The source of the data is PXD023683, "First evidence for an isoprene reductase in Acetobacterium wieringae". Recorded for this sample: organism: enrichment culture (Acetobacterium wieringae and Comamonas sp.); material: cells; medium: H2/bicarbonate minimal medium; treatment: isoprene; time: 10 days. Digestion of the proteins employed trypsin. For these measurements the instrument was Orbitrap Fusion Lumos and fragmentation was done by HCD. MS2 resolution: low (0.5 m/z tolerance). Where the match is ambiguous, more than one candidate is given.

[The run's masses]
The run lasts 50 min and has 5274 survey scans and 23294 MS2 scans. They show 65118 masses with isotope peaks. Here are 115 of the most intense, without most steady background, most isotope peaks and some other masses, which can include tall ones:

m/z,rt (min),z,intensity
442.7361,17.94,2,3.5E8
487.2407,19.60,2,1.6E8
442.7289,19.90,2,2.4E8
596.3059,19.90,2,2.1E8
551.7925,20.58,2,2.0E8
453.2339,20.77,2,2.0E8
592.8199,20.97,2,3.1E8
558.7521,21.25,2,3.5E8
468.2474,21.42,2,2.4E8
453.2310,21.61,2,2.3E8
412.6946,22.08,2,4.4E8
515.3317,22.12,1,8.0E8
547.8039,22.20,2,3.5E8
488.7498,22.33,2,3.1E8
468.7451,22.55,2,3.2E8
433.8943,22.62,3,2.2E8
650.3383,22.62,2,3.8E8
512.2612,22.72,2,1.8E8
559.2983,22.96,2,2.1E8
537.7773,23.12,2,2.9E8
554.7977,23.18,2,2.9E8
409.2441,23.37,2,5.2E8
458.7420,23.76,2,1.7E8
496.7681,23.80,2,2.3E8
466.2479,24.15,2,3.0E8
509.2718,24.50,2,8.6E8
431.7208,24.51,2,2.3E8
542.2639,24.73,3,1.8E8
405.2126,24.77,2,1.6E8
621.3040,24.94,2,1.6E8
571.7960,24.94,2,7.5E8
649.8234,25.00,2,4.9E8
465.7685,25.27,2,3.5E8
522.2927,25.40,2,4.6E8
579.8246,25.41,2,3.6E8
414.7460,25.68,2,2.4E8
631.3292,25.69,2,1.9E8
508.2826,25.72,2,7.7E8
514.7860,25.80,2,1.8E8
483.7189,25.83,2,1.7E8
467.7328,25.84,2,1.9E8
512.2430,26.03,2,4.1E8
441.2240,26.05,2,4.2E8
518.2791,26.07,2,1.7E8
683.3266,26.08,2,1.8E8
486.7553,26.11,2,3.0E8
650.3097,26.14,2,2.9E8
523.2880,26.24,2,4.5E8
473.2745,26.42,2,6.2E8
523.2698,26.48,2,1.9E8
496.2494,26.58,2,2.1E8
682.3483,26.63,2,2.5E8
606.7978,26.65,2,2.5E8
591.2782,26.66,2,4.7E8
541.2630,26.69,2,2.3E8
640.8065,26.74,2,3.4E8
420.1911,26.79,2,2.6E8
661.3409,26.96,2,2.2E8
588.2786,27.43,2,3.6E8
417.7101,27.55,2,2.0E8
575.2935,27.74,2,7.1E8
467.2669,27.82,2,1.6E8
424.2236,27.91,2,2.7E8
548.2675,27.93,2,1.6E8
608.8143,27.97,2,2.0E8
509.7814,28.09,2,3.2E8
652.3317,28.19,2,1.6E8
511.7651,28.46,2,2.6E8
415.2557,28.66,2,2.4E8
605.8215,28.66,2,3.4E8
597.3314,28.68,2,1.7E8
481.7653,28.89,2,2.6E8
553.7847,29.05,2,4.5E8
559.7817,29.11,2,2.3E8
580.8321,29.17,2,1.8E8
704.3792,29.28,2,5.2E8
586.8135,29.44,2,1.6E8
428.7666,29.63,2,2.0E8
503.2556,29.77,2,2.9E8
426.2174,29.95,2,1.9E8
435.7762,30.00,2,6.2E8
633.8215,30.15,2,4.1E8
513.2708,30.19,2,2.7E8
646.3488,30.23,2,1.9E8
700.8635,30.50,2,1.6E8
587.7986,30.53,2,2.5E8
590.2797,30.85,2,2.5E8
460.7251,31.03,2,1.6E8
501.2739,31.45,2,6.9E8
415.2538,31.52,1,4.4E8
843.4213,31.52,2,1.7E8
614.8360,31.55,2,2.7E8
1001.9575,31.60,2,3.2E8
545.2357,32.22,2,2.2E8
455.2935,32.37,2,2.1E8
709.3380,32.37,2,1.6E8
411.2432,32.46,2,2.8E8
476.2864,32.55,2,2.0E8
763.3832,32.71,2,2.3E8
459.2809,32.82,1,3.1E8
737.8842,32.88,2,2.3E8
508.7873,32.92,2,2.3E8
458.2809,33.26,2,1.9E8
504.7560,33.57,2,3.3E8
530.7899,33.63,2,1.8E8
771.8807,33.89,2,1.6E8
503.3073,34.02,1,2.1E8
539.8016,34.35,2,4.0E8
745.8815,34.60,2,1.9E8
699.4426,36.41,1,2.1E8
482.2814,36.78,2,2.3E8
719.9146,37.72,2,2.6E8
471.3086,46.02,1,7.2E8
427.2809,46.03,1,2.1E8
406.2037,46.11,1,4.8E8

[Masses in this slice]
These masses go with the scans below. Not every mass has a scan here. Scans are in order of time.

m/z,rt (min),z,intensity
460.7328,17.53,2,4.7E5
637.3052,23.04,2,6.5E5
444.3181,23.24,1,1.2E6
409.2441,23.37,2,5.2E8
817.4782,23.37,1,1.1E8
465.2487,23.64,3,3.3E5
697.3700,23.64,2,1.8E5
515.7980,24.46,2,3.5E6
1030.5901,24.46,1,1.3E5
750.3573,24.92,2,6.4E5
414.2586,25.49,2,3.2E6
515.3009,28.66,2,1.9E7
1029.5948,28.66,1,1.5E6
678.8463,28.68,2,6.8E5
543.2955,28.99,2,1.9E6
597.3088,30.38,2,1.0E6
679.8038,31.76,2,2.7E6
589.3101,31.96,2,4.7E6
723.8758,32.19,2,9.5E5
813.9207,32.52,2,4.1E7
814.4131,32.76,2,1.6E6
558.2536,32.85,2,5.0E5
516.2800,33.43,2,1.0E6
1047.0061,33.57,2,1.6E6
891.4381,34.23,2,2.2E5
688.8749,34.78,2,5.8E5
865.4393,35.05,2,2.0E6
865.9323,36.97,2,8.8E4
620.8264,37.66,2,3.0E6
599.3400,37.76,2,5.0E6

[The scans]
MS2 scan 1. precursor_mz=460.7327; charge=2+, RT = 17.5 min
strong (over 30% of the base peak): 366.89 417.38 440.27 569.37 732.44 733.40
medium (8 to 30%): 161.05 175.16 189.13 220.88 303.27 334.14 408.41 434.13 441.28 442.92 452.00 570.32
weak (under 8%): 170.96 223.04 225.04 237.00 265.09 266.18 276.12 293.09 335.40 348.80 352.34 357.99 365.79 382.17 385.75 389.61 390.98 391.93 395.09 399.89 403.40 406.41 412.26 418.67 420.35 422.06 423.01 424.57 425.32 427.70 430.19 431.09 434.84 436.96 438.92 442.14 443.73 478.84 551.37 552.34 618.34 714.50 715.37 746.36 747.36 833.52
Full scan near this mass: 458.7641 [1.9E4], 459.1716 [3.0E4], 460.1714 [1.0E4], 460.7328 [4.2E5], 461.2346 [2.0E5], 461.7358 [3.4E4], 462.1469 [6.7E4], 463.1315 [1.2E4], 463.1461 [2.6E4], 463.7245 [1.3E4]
Proposed sequence: STYEHKR (confidence 0.99)
Peaks accounted for:
* 732.44 = y5+
* 366.89 = y5++
* 569.37 = y4+
* 440.27 = y3+
* 733.40 = y5+ isotope
* 417.38 = y6++
* 452.00 = parent-H2O++
* 175.16 = y1+
* 161.05 = a2+
* 570.32 = y4+ isotope
* 189.13 = b2+
* 408.41 = y6-H2O++
* 334.14 = b3-H2O+
* 441.28 = y3+ isotope
* 303.27 = y2+
* 715.37 = y5-NH3+
* 833.52 = y6+
* 746.36 = b6+
* 551.37 = y4-H2O+
* 618.34 = b5+
* 352.34 = b3+
* 747.36 = b6+ isotope
* 714.50 = y5-H2O+

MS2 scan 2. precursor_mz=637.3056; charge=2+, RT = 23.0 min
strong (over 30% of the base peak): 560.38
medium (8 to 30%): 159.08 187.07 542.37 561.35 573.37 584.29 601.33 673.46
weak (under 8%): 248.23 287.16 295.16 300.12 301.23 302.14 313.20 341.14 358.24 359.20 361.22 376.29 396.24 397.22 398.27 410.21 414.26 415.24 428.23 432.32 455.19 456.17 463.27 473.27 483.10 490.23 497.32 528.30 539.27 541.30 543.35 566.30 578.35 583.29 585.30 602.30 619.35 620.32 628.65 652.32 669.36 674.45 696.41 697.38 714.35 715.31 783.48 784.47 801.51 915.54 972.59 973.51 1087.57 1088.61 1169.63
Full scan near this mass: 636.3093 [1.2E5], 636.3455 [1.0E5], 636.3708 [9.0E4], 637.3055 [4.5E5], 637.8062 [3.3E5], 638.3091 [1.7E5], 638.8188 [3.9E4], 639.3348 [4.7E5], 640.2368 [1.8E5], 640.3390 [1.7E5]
Proposed sequence: DADGNQIPSQTK (confidence 0.99)
Peaks accounted for:
* 560.38 = y5+
* 561.35 = y5+ isotope
* 673.46 = y6+
* 601.33 = b6+
* 573.37 = a6+
* 542.37 = y5-H2O+
* 187.07 = b2+
* 584.29 = b6-NH3+
* 159.08 = a2+
* 463.27 = y4+
* 972.59 = y9+
* 473.27 = b5+
* 784.47 = y7-NH3+
* 674.45 = y6+ isotope
* 456.17 = b5-NH3+
* 302.14 = b3+
* 602.30 = b6+ isotope
* 801.51 = y7+
* 1087.57 = y10+
* 697.38 = b7-NH3+
* 248.23 = y2+
* 714.35 = b7+
* 915.54 = y8+
* 359.20 = b4+
* 583.29 = b6-H2O+
* 358.24 = y3-H2O+
* 973.51 = y9+ isotope
* 1088.61 = y10+ isotope
* 341.14 = b4-H2O+
* 376.29 = y3+
* 715.31 = b7+ isotope
* 696.41 = b7-H2O+
* 455.19 = b5-H2O+
* 585.30 = b6-NH3+ isotope

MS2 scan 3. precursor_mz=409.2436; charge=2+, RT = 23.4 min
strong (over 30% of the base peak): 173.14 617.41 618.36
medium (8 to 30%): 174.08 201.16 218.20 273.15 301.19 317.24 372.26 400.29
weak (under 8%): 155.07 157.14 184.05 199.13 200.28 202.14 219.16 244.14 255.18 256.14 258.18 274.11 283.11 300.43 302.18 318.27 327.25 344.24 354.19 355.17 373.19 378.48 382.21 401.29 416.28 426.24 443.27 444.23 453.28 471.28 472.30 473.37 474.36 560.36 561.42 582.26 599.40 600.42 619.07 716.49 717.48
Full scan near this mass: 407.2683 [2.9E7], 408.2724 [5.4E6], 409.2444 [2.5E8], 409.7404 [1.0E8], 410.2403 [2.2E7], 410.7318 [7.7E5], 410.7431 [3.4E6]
Proposed sequence: TVGSGVVAK (confidence 0.95)
Peaks accounted for:
* 173.14 = a2+
* 617.41 = y7+
* 618.36 = y7+ isotope
* 317.24 = y3+
* 201.16 = b2+
* 218.20 = y2+
* 400.29 = parent-H2O++
* 560.36 = y6+
* 716.49 = y8+
* 473.37 = y5+
* 599.40 = y7-H2O+
* 327.25 = b4-H2O+
* 717.48 = y8+ isotope
* 561.42 = y6+ isotope
* 474.36 = y5+ isotope

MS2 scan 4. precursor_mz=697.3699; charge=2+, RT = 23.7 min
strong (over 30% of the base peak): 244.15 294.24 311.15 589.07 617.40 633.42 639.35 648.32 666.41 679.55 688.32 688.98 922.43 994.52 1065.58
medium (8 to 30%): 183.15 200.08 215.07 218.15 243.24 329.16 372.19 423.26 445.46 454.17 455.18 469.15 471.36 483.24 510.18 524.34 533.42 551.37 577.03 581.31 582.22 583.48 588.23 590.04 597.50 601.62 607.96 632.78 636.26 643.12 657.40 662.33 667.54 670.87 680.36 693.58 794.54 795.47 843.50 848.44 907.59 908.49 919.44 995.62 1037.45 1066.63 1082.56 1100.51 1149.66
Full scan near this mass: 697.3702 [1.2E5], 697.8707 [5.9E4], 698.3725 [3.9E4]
Proposed sequence: EAQASLKDKEFK (confidence 0.99)
Peaks accounted for:
* 688.32 = parent-H2O++
* 994.52 = y8+
* 1065.58 = y9+
* 294.24 = y2+
* 311.15 = b3-H2O+
* 666.41 = y5+
* 597.50 = y10++
* 551.37 = y4+
* 843.50 = b8+
* 907.59 = y7+
* 1100.51 = b10+
* 995.62 = y8+ isotope
* 533.42 = y9++ or y4-H2O+
* 794.54 = y6+
* 1066.63 = y9+ isotope
* 1082.56 = b10-H2O+
* 329.16 = b3+
* 667.54 = y5+ isotope
* 423.26 = y3+
* 183.15 = b2-H2O+
* 372.19 = a4+

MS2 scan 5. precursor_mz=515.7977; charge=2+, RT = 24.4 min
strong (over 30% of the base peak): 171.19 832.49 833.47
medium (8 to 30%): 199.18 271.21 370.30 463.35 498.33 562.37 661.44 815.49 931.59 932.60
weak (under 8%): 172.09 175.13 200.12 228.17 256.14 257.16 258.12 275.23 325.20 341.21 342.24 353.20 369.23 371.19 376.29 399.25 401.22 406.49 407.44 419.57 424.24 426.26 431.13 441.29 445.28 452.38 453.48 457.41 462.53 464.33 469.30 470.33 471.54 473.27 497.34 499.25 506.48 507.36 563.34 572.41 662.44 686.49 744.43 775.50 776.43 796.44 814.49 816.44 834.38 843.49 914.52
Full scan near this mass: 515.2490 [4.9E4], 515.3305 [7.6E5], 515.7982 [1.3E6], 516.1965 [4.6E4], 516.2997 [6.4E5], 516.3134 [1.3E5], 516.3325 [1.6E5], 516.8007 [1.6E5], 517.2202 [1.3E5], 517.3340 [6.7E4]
Proposed sequence: VVGNVVSTQK (confidence 0.99)
Peaks accounted for:
* 832.49 = y8+
* 833.47 = y8+ isotope
* 171.19 = a2+
* 562.37 = y5+
* 199.18 = b2+
* 463.35 = y4+
* 931.59 = y9+
* 661.44 = y6+
* 932.60 = y9+ isotope
* 370.30 = b4+
* 815.49 = y8-NH3+
* 563.34 = y5+ isotope
* 775.50 = y7+
* 376.29 = y3+
* 256.14 = b3+
* 464.33 = y4+ isotope
* 353.20 = b4-NH3+
* 662.44 = y6+ isotope
* 816.44 = y8-NH3+ isotope
* 469.30 = b5+
* 441.29 = a5+
* 342.24 = a4+
* 452.38 = b5-NH3+
* 814.49 = y8-H2O+
* 275.23 = y2+
* 776.43 = y7+ isotope
* 371.19 = b4+ isotope
* 914.52 = y9-NH3+
* 228.17 = a3+

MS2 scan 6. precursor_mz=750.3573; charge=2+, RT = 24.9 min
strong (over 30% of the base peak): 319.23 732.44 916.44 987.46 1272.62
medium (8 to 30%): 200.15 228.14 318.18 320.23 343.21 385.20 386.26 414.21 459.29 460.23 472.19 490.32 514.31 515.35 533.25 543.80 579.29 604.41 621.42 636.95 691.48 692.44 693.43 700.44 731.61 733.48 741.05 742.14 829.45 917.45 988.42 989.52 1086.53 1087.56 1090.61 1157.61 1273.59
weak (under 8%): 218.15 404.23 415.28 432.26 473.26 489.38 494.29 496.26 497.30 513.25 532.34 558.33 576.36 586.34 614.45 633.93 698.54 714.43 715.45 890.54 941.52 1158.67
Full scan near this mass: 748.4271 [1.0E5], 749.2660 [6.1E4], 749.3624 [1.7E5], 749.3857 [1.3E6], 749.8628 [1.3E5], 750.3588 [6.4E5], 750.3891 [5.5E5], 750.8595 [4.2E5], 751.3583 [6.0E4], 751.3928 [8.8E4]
Proposed sequence: NIDAVASHASETER (confidence 0.99)
Peaks accounted for:
* 987.46 = y9+
* 1272.62 = y12+
* 916.44 = y8+
* 988.42 = y9+ isotope
* 200.15 = a2+
* 414.21 = b4+
* 1273.59 = y12+ isotope
* 692.44 = y6+
* 636.95 = y12++
* 621.42 = y5+
* 343.21 = b3+
* 829.45 = y7+
* 1086.53 = y10+
* 228.14 = b2+
* 917.45 = y8+ isotope
* 1157.61 = y11+
* 693.43 = y6+ isotope
* 386.26 = a4+
* 579.29 = y11++
* 543.80 = y10++
* 1087.56 = y10+ isotope
* 494.29 = y9++
* 496.26 = b5-NH3+
* 1158.67 = y11+ isotope
* 513.25 = b5+

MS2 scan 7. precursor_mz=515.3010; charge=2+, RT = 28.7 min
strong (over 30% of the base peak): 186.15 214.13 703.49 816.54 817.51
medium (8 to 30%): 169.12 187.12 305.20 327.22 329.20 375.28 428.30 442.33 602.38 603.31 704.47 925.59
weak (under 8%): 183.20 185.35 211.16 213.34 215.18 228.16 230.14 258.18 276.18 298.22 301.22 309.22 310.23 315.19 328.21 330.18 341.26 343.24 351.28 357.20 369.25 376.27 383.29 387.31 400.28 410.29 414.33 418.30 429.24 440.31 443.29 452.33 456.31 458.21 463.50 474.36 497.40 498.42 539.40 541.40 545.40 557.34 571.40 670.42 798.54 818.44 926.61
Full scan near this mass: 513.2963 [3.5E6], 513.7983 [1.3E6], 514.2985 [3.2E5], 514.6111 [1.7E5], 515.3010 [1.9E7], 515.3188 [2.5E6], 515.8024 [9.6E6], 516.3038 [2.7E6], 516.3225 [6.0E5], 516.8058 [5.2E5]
Proposed sequence: NVITGAVVEK (confidence 0.99)
Peaks accounted for:
* 186.15 = a2+
* 816.54 = y8+
* 703.49 = y7+
* 817.51 = y8+ isotope
* 214.13 = b2+
* 704.47 = y7+ isotope
* 602.38 = y6+
* 375.28 = y3+
* 327.22 = b3+
* 428.30 = b4+
* 603.31 = y6+ isotope
* 276.18 = y2+
* 474.36 = y4+
* 258.18 = y2-H2O+
* 798.54 = y8-H2O+
* 545.40 = y5+
* 376.27 = y3+ isotope
* 400.28 = a4+
* 429.24 = b4+ isotope
* 539.40 = b6-NH3+
* 410.29 = b4-H2O+
* 309.22 = b3-H2O+
* 357.20 = y3-H2O+
* 456.31 = y4-H2O+

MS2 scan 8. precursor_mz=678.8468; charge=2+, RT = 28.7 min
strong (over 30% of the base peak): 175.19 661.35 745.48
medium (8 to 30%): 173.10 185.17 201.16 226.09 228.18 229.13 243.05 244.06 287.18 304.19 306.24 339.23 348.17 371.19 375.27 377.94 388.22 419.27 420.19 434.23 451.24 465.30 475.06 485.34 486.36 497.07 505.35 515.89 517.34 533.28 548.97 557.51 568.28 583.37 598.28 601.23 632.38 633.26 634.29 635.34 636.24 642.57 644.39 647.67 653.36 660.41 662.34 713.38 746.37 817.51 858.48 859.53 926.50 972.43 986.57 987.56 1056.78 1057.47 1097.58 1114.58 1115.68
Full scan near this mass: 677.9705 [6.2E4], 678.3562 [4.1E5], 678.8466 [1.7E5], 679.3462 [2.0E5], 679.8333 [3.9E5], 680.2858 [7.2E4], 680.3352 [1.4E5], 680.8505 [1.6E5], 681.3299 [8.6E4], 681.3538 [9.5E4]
Proposed sequence: NQQQIIDEVNR (confidence 0.99)
Peaks accounted for:
* 745.48 = y6+
* 175.19 = y1+
* 986.57 = y8+
* 858.48 = y7+
* 1114.58 = y9+
* 632.38 = y5+
* 517.34 = y4+
* 859.53 = y7+ isotope
* 226.09 = b2-NH3+
* 1115.68 = y9+ isotope
* 1097.58 = y9-NH3+
* 388.22 = y3+
* 371.19 = b3+
* 243.05 = b2+
* 987.56 = y8+ isotope
* 746.37 = y6+ isotope

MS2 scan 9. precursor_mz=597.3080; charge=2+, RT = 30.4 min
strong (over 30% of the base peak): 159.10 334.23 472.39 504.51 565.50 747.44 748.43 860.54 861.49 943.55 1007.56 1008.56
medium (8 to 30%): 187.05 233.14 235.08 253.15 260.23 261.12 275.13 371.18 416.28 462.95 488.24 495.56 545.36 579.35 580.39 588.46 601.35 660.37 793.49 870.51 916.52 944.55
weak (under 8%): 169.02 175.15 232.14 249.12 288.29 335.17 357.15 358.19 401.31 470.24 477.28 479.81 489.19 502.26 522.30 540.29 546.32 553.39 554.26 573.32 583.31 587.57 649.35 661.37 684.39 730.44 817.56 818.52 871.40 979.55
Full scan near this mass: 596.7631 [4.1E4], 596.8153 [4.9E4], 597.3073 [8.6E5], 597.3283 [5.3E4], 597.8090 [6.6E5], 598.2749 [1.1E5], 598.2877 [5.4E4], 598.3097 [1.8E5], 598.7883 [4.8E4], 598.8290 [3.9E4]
Proposed sequence: SVM(ox)LSDEGVIK (confidence 0.99)
Peaks accounted for:
* 747.44 = y7+
* 860.54 = y8+
* 159.10 = a2+
* 1007.56 = y9+
* 748.43 = y7+ isotope
* 504.51 = y9++
* 334.23 = b3+
* 861.49 = y8+ isotope
* 1008.56 = y9+ isotope
* 187.05 = b2+
* 545.36 = y5+
* 660.37 = y6+
* 260.23 = y2+
* 588.46 = parent-H2O++
* 416.28 = y4+
* 916.52 = b9-H2O+
* 661.37 = y6+ isotope
* 649.35 = b6+
* 546.32 = y5+ isotope
* 730.44 = y7-NH3+

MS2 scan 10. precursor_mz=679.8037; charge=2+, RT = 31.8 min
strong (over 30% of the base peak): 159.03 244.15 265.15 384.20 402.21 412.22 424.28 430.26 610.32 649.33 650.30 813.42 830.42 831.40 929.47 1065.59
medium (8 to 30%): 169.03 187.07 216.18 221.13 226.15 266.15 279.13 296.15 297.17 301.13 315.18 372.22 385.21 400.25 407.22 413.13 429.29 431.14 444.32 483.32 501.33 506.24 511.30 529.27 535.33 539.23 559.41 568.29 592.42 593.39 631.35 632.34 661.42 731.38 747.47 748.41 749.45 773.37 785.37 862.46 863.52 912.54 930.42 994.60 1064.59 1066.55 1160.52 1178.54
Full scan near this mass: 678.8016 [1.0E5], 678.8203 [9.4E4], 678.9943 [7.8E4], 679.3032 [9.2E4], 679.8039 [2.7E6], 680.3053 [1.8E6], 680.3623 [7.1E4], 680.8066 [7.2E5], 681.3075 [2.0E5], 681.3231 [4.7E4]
Proposed sequence: EGGWVGYADKNY (confidence 0.99)
Peaks accounted for:
* 412.22 = b4-H2O+
* 830.42 = y7+
* 244.15 = b3+
* 402.21 = a4+
* 929.47 = y8+
* 430.26 = b4+
* 831.40 = y7+ isotope
* 813.42 = y7-NH3+
* 610.32 = y5+
* 424.28 = y3+
* 407.22 = y3-NH3+
* 187.07 = b2+
* 930.42 = y8+ isotope
* 773.37 = y6+
* 568.29 = b6-H2O+
* 1160.52 = b11-NH3+
* 413.13 = b4-H2O+ isotope
* 226.15 = b3-H2O+
* 501.33 = a5+
* 529.27 = b5+
* 539.23 = y4+
* 731.38 = b7-H2O+
* 216.18 = a3+
* 296.15 = y2+
* 511.30 = b5-H2O+
* 169.03 = b2-H2O+
* 431.14 = b4+ isotope
* 279.13 = y2-NH3+

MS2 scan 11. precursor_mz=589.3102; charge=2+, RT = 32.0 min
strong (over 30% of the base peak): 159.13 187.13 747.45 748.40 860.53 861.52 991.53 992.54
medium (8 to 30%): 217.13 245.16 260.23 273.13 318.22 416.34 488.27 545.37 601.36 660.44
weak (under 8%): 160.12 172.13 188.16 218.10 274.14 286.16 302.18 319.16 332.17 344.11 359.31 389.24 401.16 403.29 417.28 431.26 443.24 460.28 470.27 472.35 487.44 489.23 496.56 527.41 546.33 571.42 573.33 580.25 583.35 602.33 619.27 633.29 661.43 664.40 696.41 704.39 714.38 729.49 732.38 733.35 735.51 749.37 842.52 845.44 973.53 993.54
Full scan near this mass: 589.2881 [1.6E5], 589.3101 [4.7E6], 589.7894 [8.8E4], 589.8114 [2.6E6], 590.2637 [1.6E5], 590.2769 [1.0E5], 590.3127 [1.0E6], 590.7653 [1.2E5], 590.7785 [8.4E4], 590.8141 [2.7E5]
Relative to scan 9, this peptide measures about 16.00 Da lighter. Shared peaks include scan 9's b2+, y2+, y4+, y5+, y6+, y7+ and y8+. Shifted by that mass: that scan's b3+ to 318.22, b6+ to 633.29, y9+ to 991.53.
Proposed sequence: SVMLSDEGVIK (confidence 0.99)
Peaks accounted for:
* 747.45 = y7+
* 991.53 = y9+
* 159.13 = a2+
* 860.53 = y8+
* 992.54 = y9+ isotope
* 187.13 = b2+
* 748.40 = y7+ isotope
* 861.52 = y8+ isotope
* 318.22 = b3+
* 545.37 = y5+
* 660.44 = y6+
* 273.13 = y5++
* 416.34 = y4+
* 260.23 = y2+
* 546.33 = y5+ isotope
* 661.43 = y6+ isotope
* 842.52 = y8-H2O+
* 431.26 = b4+
* 633.29 = b6+
* 359.31 = y3+
* 403.29 = a4+
* 729.49 = y7-H2O+
* 527.41 = y5-H2O+
* 973.53 = y9-H2O+
* 417.28 = y4+ isotope

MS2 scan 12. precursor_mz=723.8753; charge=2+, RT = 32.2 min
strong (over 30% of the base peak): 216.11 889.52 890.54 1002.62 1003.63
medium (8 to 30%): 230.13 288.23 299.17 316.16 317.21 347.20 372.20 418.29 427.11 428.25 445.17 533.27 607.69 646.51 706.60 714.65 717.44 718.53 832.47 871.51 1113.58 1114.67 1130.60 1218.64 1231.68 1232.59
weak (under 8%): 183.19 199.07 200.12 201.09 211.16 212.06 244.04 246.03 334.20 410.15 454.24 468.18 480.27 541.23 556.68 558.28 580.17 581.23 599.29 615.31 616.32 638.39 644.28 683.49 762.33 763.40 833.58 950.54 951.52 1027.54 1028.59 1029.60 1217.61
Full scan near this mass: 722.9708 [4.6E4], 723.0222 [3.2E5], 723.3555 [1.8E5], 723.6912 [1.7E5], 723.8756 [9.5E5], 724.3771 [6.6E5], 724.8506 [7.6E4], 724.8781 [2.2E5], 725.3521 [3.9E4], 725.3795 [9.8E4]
Proposed sequence: TNTQLGDALDATVK (confidence 0.99)
Peaks accounted for:
* 889.52 = y9+
* 1002.62 = y10+
* 216.11 = b2+
* 890.54 = y9+ isotope
* 1003.63 = y10+ isotope
* 317.21 = b3+
* 832.47 = y8+
* 717.44 = y7+
* 418.29 = y4+
* 299.17 = b3-H2O+
* 1130.60 = y11+
* 646.51 = y6+
* 533.27 = y5+
* 1231.68 = y12+
* 347.20 = y3+
* 1113.58 = y11-NH3+
* 427.11 = b4-H2O+
* 718.53 = y7+ isotope
* 445.17 = b4+
* 871.51 = y9-H2O+
* 1114.67 = y11-NH3+ isotope
* 1232.59 = y12+ isotope
* 199.07 = b2-NH3+
* 541.23 = b5-NH3+
* 558.28 = b5+
* 833.58 = y8+ isotope
* 615.31 = b6+

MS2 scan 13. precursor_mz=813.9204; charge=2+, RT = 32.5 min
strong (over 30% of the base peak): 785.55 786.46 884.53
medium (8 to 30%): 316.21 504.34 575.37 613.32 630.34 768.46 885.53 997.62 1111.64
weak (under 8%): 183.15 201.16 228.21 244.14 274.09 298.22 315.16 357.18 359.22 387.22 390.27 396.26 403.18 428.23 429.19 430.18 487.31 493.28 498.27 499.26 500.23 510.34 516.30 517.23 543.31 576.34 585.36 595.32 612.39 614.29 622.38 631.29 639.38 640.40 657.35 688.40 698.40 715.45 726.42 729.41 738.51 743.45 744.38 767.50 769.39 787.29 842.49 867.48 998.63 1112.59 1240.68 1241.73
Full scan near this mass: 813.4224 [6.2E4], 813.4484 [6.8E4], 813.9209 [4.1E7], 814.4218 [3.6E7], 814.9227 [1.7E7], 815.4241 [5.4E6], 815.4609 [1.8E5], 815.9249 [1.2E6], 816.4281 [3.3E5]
Proposed sequence: LSDAENIVPLANNEK (confidence 0.99)
Peaks accounted for:
* 785.55 = y7+
* 884.53 = y8+
* 786.46 = y7+ isotope
* 885.53 = y8+ isotope
* 613.32 = b6-NH3+
* 575.37 = y5+
* 768.46 = y7-NH3+
* 1111.64 = y10+
* 630.34 = b6+
* 316.21 = b3+
* 997.62 = y9+
* 504.34 = y4+
* 743.45 = b7+
* 1240.68 = y11+
* 1112.59 = y10+ isotope
* 298.22 = b3-H2O+
* 726.42 = b7-NH3+
* 867.48 = y8-NH3+
* 769.39 = y7-NH3+ isotope
* 387.22 = b4+
* 516.30 = b5+
* 390.27 = y3+
* 998.63 = y9+ isotope
* 201.16 = b2+
* 498.27 = b5-H2O+
* 1241.73 = y11+ isotope
* 767.50 = y7-H2O+
* 688.40 = y6+
* 744.38 = b7+ isotope
* 631.29 = b6+ isotope
* 715.45 = a7+
* 614.29 = b6-NH3+ isotope
* 359.22 = a4+
* 842.49 = b8+
* 576.34 = y5+ isotope
* 487.31 = y4-NH3+
* 183.15 = b2-H2O+

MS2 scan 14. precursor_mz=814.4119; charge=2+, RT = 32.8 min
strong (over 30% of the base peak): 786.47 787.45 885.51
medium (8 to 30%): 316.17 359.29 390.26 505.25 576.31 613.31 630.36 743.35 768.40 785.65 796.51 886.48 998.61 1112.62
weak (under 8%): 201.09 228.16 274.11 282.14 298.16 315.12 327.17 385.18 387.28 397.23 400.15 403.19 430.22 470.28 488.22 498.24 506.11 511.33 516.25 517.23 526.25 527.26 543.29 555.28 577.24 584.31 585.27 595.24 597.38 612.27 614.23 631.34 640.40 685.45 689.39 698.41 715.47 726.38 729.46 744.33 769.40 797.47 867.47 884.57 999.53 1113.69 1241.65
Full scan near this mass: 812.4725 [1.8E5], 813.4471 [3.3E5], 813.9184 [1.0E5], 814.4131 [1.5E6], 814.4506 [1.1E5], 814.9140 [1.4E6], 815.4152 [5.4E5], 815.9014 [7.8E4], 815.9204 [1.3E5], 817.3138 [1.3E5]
Compared with scan 13, this peptide measures about 0.98 Da heavier. Shared peaks include that scan's b2+, b3+, b4+, b5+, b6+, b7+ and y3+.
Proposed sequence: LSDAENIVPLAN(deam)NEK (confidence 0.95)
Peaks accounted for:
* 786.47 = y7+
* 885.51 = y8+
* 787.45 = y7+ isotope
* 505.25 = y4+
* 390.26 = y3+
* 613.31 = b6-NH3+
* 576.31 = y5+
* 886.48 = y8+ isotope
* 630.36 = b6+
* 1112.62 = y10+
* 316.17 = b3+
* 998.61 = y9+
* 359.29 = a4+
* 743.35 = b7+
* 768.40 = y7-H2O+
* 298.16 = b3-H2O+
* 506.11 = y4+ isotope
* 1113.69 = y10+ isotope
* 516.25 = b5+
* 726.38 = b7-NH3+
* 498.24 = b5-H2O+
* 577.24 = y5+ isotope
* 689.39 = y6+
* 1241.65 = y11+
* 387.28 = b4+
* 999.53 = y9+ isotope
* 867.47 = y8-H2O+
* 631.34 = b6+ isotope
* 201.09 = b2+
* 744.33 = b7+ isotope
* 612.27 = b6-H2O+
* 614.23 = b6-NH3+ isotope

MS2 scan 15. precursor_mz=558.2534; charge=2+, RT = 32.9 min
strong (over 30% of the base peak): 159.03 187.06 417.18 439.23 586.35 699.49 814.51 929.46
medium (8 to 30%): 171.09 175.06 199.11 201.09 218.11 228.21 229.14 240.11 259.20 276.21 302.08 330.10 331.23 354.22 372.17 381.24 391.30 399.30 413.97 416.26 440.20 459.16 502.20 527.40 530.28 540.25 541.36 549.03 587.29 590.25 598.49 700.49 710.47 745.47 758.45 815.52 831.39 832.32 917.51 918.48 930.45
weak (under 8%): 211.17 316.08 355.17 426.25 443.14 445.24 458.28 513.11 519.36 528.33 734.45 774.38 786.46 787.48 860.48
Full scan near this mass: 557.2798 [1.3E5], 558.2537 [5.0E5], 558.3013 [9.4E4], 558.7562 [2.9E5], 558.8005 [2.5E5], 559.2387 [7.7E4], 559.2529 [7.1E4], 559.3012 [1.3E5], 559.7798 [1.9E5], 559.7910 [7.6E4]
Proposed sequence: DADDIFYTR (confidence 0.99)
Peaks accounted for:
* 586.35 = y4+
* 929.46 = y7+
* 187.06 = b2+
* 699.49 = y5+
* 159.03 = a2+
* 417.18 = b4+
* 814.51 = y6+
* 439.23 = y3+
* 930.45 = y7+ isotope
* 587.29 = y4+ isotope
* 302.08 = b3+
* 700.49 = y5+ isotope
* 815.52 = y6+ isotope
* 259.20 = y2-NH3+
* 530.28 = b5+
* 440.20 = y3+ isotope
* 276.21 = y2+
* 175.06 = y1+
* 502.20 = a5+

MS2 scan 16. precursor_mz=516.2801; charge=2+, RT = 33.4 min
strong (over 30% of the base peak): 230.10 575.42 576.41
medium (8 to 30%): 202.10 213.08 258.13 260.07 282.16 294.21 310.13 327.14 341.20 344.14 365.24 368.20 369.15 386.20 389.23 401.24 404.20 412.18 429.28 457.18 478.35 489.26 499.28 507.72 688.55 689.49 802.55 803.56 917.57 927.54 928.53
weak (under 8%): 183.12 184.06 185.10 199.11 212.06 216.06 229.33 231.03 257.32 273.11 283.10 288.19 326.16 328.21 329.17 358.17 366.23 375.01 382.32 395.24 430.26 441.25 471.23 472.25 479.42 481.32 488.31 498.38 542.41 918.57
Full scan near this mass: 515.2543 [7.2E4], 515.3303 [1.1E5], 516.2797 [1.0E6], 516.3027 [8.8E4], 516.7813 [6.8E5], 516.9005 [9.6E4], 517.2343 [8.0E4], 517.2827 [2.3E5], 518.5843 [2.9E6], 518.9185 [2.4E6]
Proposed sequence: NDNIPIAFK (confidence 0.99)
Peaks accounted for:
* 575.42 = y5+
* 230.10 = b2+
* 576.41 = y5+ isotope
* 344.14 = b3+
* 802.55 = y7+
* 365.24 = y3+
* 688.55 = y6+
* 294.21 = y2+
* 803.56 = y7+ isotope
* 429.28 = a4+
* 478.35 = y4+
* 213.08 = b2-NH3+
* 917.57 = y8+
* 202.10 = a2+
* 327.14 = b3-NH3+
* 457.18 = b4+
* 689.49 = y6+ isotope
* 326.16 = b3-H2O+
* 288.19 = y5++
* 918.57 = y8+ isotope
* 366.23 = y3+ isotope
* 212.06 = b2-H2O+

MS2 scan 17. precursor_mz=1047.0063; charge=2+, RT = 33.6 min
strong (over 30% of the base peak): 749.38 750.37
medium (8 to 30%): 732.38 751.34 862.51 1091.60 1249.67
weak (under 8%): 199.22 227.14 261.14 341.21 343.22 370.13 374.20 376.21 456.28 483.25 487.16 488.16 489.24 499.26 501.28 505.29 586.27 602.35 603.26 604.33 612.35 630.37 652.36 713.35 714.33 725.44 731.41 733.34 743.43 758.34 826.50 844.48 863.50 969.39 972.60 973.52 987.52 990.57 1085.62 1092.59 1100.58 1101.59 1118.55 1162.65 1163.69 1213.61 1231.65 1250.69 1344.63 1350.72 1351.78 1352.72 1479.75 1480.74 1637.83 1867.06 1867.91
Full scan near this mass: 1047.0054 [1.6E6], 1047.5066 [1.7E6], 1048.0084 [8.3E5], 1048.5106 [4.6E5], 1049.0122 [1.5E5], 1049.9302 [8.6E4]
Proposed sequence: ILGGDGTETSATQIPFEDNK (confidence 0.99)
Peaks accounted for:
* 749.38 = y6+
* 750.37 = y6+ isotope
* 862.51 = y7+
* 1091.60 = y9+
* 732.38 = y6-NH3+
* 1249.67 = y11+
* 376.21 = y3+
* 261.14 = y2+
* 1350.72 = y12+
* 1162.65 = y10+
* 199.22 = a2+
* 1250.69 = y11+ isotope
* 863.50 = y7+ isotope
* 505.29 = y4+
* 1351.78 = y12+ isotope
* 1092.59 = y9+ isotope
* 733.34 = y6-NH3+ isotope
* 990.57 = y8+
* 1163.69 = y10+ isotope
* 1213.61 = b13-H2O+
* 227.14 = b2+
* 456.28 = b5+
* 652.36 = y5+
* 1480.74 = y13+ isotope
* 972.60 = y8-H2O+
* 1637.83 = y15+
* 1479.75 = y13+
* 826.50 = b9-H2O+
* 725.44 = b8-H2O+
* 1344.63 = b14+
* 1085.62 = b12-H2O+
* 341.21 = b4+
* 743.43 = b8+

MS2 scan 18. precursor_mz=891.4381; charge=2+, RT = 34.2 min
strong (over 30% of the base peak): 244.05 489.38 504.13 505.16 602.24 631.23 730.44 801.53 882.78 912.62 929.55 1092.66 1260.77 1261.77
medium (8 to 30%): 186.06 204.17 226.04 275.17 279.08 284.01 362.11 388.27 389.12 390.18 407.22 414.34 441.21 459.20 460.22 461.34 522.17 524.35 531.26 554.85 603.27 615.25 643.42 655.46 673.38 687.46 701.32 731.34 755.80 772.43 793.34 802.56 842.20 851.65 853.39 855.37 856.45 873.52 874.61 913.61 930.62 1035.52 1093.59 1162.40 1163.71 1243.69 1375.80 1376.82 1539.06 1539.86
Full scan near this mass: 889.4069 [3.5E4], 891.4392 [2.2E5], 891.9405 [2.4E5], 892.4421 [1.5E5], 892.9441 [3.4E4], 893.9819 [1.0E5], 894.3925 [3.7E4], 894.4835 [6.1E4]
Proposed sequence: QDYDPAYQAGALTLAGK (confidence 0.99)
Peaks accounted for:
* 1260.77 = y13+
* 1092.66 = y11+
* 801.53 = y9+
* 1261.77 = y13+ isotope
* 504.13 = b4-H2O+
* 929.55 = y10+
* 730.44 = y8+
* 602.24 = b5-NH3+
* 882.78 = parent-H2O++
* 631.23 = y13++
* 489.38 = y5+
* 244.05 = b2+
* 388.27 = y4+
* 1093.59 = y11+ isotope
* 522.17 = b4+
* 407.22 = b3+
* 853.39 = b7+
* 275.17 = y3+
* 1163.71 = y12+
* 390.18 = b3-NH3+
* 226.04 = b2-H2O+
* 1375.80 = y14+
* 603.27 = b5-NH3+ isotope
* 731.34 = y8+ isotope
* 204.17 = y2+
* 673.38 = y7+
* 186.06 = y2-H2O+
* 1376.82 = y14+ isotope
* 655.46 = y7-H2O+
* 930.62 = y10+ isotope
* 1243.69 = y13-NH3+
* 802.56 = y9+ isotope
* 1035.52 = b9-NH3+

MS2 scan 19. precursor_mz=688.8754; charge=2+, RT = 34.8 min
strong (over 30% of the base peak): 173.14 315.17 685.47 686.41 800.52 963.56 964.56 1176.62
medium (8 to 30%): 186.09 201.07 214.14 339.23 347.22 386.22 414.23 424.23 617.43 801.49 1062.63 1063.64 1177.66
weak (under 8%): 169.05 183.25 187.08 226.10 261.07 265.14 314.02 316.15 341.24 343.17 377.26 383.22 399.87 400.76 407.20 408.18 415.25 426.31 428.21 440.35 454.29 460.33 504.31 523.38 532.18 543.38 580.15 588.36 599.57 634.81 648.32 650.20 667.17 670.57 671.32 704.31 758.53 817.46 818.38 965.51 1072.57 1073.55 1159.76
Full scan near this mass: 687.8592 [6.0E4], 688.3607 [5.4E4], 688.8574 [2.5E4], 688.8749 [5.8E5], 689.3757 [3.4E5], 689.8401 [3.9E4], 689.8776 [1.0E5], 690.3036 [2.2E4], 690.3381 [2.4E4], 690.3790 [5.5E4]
Proposed sequence: SINVYDPQLSLK (confidence 0.99)
Peaks accounted for:
* 685.47 = y6+
* 963.56 = y8+
* 173.14 = a2+
* 964.56 = y8+ isotope
* 315.17 = b3+
* 1176.62 = y10+
* 686.41 = y6+ isotope
* 800.52 = y7+
* 201.07 = b2+
* 1062.63 = y9+
* 1177.66 = y10+ isotope
* 386.22 = a4+
* 414.23 = b4+
* 347.22 = y3+
* 801.49 = y7+ isotope
* 1063.64 = y9+ isotope
* 460.33 = y4+
* 183.25 = b2-H2O+
* 588.36 = y5+
* 415.25 = b4+ isotope

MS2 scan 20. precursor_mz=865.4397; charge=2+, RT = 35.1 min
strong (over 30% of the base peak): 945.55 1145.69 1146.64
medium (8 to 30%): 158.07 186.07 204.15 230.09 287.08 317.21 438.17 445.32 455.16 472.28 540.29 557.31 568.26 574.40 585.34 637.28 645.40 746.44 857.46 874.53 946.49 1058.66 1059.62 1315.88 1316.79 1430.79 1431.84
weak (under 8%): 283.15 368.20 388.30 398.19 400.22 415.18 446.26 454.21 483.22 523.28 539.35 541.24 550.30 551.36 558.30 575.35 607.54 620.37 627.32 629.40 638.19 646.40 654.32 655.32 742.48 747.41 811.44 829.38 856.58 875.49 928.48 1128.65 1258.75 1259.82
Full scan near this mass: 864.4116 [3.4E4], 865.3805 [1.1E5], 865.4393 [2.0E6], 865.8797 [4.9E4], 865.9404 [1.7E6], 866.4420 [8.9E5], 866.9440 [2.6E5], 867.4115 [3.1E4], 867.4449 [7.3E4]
Proposed sequence: NANDGISLAQTAEGALGK (confidence 0.99)
Peaks accounted for:
* 1145.69 = y12+
* 945.55 = y10+
* 1146.64 = y12+ isotope
* 746.44 = y8+
* 1058.66 = y11+
* 874.53 = y9+
* 946.49 = y10+ isotope
* 1315.88 = y14+
* 445.32 = y5+
* 645.40 = y7+
* 574.40 = y6+
* 186.07 = b2+
* 568.26 = b6-NH3+
* 455.16 = b5-NH3+
* 317.21 = y3+
* 204.15 = y2+
* 1059.62 = y11+ isotope
* 1316.79 = y14+ isotope
* 1430.79 = y15+
* 472.28 = b5+
* 1431.84 = y15+ isotope
* 557.31 = a6+ or y6-NH3+
* 585.34 = b6+
* 158.07 = a2+
* 415.18 = b4+
* 655.32 = b7-NH3+
* 654.32 = b7-H2O+
* 1258.75 = y13+
* 747.41 = y8+ isotope
* 398.19 = b4-NH3+
* 875.49 = y9+ isotope
* 283.15 = b3-NH3+
* 454.21 = b5-H2O+
* 575.35 = y6+ isotope
* 388.30 = y4+
* 646.40 = y7+ isotope
* 627.32 = y7-H2O+
* 1259.82 = y13+ isotope
* 446.26 = y5+ isotope
* 928.48 = y10-NH3+

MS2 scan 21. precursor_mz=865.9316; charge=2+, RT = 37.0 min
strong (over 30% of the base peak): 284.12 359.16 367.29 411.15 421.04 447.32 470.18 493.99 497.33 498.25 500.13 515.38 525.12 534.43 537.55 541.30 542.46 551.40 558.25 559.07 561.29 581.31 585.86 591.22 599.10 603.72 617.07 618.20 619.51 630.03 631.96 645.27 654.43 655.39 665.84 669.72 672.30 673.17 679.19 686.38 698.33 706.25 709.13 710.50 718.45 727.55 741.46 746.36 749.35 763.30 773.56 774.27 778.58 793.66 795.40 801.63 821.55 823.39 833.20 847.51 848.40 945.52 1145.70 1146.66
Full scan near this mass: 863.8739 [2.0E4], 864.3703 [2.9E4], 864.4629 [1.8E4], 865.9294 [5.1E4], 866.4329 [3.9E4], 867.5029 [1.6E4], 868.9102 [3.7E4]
Proposed sequence: NAN(deam)DGISLAQTAEGALGK (confidence 0.45) or other (confidence 0.55)
Peaks accounted for:
* 1145.70 = y12+
* 945.52 = y10+
* 1146.66 = y12+ isotope
* 630.03 = y13++
* 645.27 = y7+
* 746.36 = y8+
* 773.56 = y16++

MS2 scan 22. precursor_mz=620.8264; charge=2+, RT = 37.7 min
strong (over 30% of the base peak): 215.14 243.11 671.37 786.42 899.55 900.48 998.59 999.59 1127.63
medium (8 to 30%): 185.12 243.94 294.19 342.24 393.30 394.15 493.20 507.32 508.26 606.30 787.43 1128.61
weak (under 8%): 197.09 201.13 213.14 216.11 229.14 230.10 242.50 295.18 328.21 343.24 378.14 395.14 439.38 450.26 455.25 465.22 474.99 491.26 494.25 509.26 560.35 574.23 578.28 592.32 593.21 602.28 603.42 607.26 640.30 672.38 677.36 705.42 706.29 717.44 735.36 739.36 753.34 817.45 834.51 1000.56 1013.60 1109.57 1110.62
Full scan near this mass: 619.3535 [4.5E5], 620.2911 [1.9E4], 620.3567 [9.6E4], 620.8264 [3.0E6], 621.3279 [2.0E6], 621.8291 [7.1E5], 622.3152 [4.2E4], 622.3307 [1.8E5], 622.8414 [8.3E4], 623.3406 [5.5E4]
Proposed sequence: IEVIDYDVFK (confidence 0.99)
Peaks accounted for:
* 243.11 = b2+
* 998.59 = y8+
* 899.55 = y7+
* 786.42 = y6+
* 215.14 = a2+
* 999.59 = y8+ isotope
* 900.48 = y7+ isotope
* 1127.63 = y9+
* 671.37 = y5+
* 787.43 = y6+ isotope
* 1128.61 = y9+ isotope
* 342.24 = b3+
* 294.19 = y2+
* 393.30 = y3+
* 705.42 = a6+
* 1109.57 = y9-H2O+
* 672.38 = y5+ isotope
* 450.26 = y7++
* 455.25 = b4+

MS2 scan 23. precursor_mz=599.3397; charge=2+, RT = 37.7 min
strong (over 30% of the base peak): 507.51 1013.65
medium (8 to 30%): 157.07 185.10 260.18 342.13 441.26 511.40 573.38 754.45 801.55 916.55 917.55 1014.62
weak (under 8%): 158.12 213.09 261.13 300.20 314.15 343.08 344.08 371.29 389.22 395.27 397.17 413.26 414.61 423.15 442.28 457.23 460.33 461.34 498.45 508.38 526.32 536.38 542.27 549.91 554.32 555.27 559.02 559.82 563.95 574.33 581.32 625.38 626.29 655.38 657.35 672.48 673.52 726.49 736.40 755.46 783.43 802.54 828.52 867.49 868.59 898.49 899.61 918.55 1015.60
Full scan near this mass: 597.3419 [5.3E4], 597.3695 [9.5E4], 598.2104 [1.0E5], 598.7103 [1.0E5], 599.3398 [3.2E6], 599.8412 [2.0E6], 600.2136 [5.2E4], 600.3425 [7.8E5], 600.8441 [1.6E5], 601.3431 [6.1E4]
Proposed sequence: AIPDEVLAELK (confidence 0.99)
Peaks accounted for:
* 507.51 = y9++
* 1013.65 = y9+
* 916.55 = y8+
* 157.07 = a2+
* 1014.62 = y9+ isotope
* 801.55 = y7+
* 917.55 = y8+ isotope
* 573.38 = y5+
* 185.10 = b2+
* 260.18 = y2+
* 460.33 = y4+
* 672.48 = y6+
* 802.54 = y7+ isotope
* 625.38 = b6+
* 574.33 = y5+ isotope
* 673.52 = y6+ isotope
* 526.32 = b5+
* 899.61 = y8-NH3+
* 371.29 = y3-H2O+
* 783.43 = y7-H2O+
* 626.29 = b6+ isotope
* 461.34 = y4+ isotope

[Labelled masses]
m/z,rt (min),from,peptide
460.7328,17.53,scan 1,STYEHKR
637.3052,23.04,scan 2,DADGNQIPSQTK
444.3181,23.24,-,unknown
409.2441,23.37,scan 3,TVGSGVVAK
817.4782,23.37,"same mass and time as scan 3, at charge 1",TVGSGVVAK
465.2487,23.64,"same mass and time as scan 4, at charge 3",EAQASLKDKEFK
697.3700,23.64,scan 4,EAQASLKDKEFK
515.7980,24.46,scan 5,VVGNVVSTQK
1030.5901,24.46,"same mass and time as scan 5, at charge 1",VVGNVVSTQK
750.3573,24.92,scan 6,NIDAVASHASETER
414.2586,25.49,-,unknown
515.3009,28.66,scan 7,NVITGAVVEK
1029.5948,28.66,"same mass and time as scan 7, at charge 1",NVITGAVVEK
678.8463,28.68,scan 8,NQQQIIDEVNR
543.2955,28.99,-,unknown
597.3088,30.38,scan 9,SVM(ox)LSDEGVIK
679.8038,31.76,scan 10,EGGWVGYADKNY
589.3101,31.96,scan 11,SVMLSDEGVIK
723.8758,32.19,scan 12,TNTQLGDALDATVK
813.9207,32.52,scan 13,LSDAENIVPLANNEK
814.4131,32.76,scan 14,LSDAENIVPLAN(deam)NEK
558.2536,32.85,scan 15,DADDIFYTR
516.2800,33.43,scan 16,NDNIPIAFK
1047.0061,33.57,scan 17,ILGGDGTETSATQIPFEDNK
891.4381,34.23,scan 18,QDYDPAYQAGALTLAGK
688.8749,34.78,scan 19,SINVYDPQLSLK
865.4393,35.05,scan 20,NANDGISLAQTAEGALGK
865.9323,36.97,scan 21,NAN(deam)DGISLAQTAEGALGK (only a guess)
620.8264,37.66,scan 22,IEVIDYDVFK
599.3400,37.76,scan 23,AIPDEVLAELK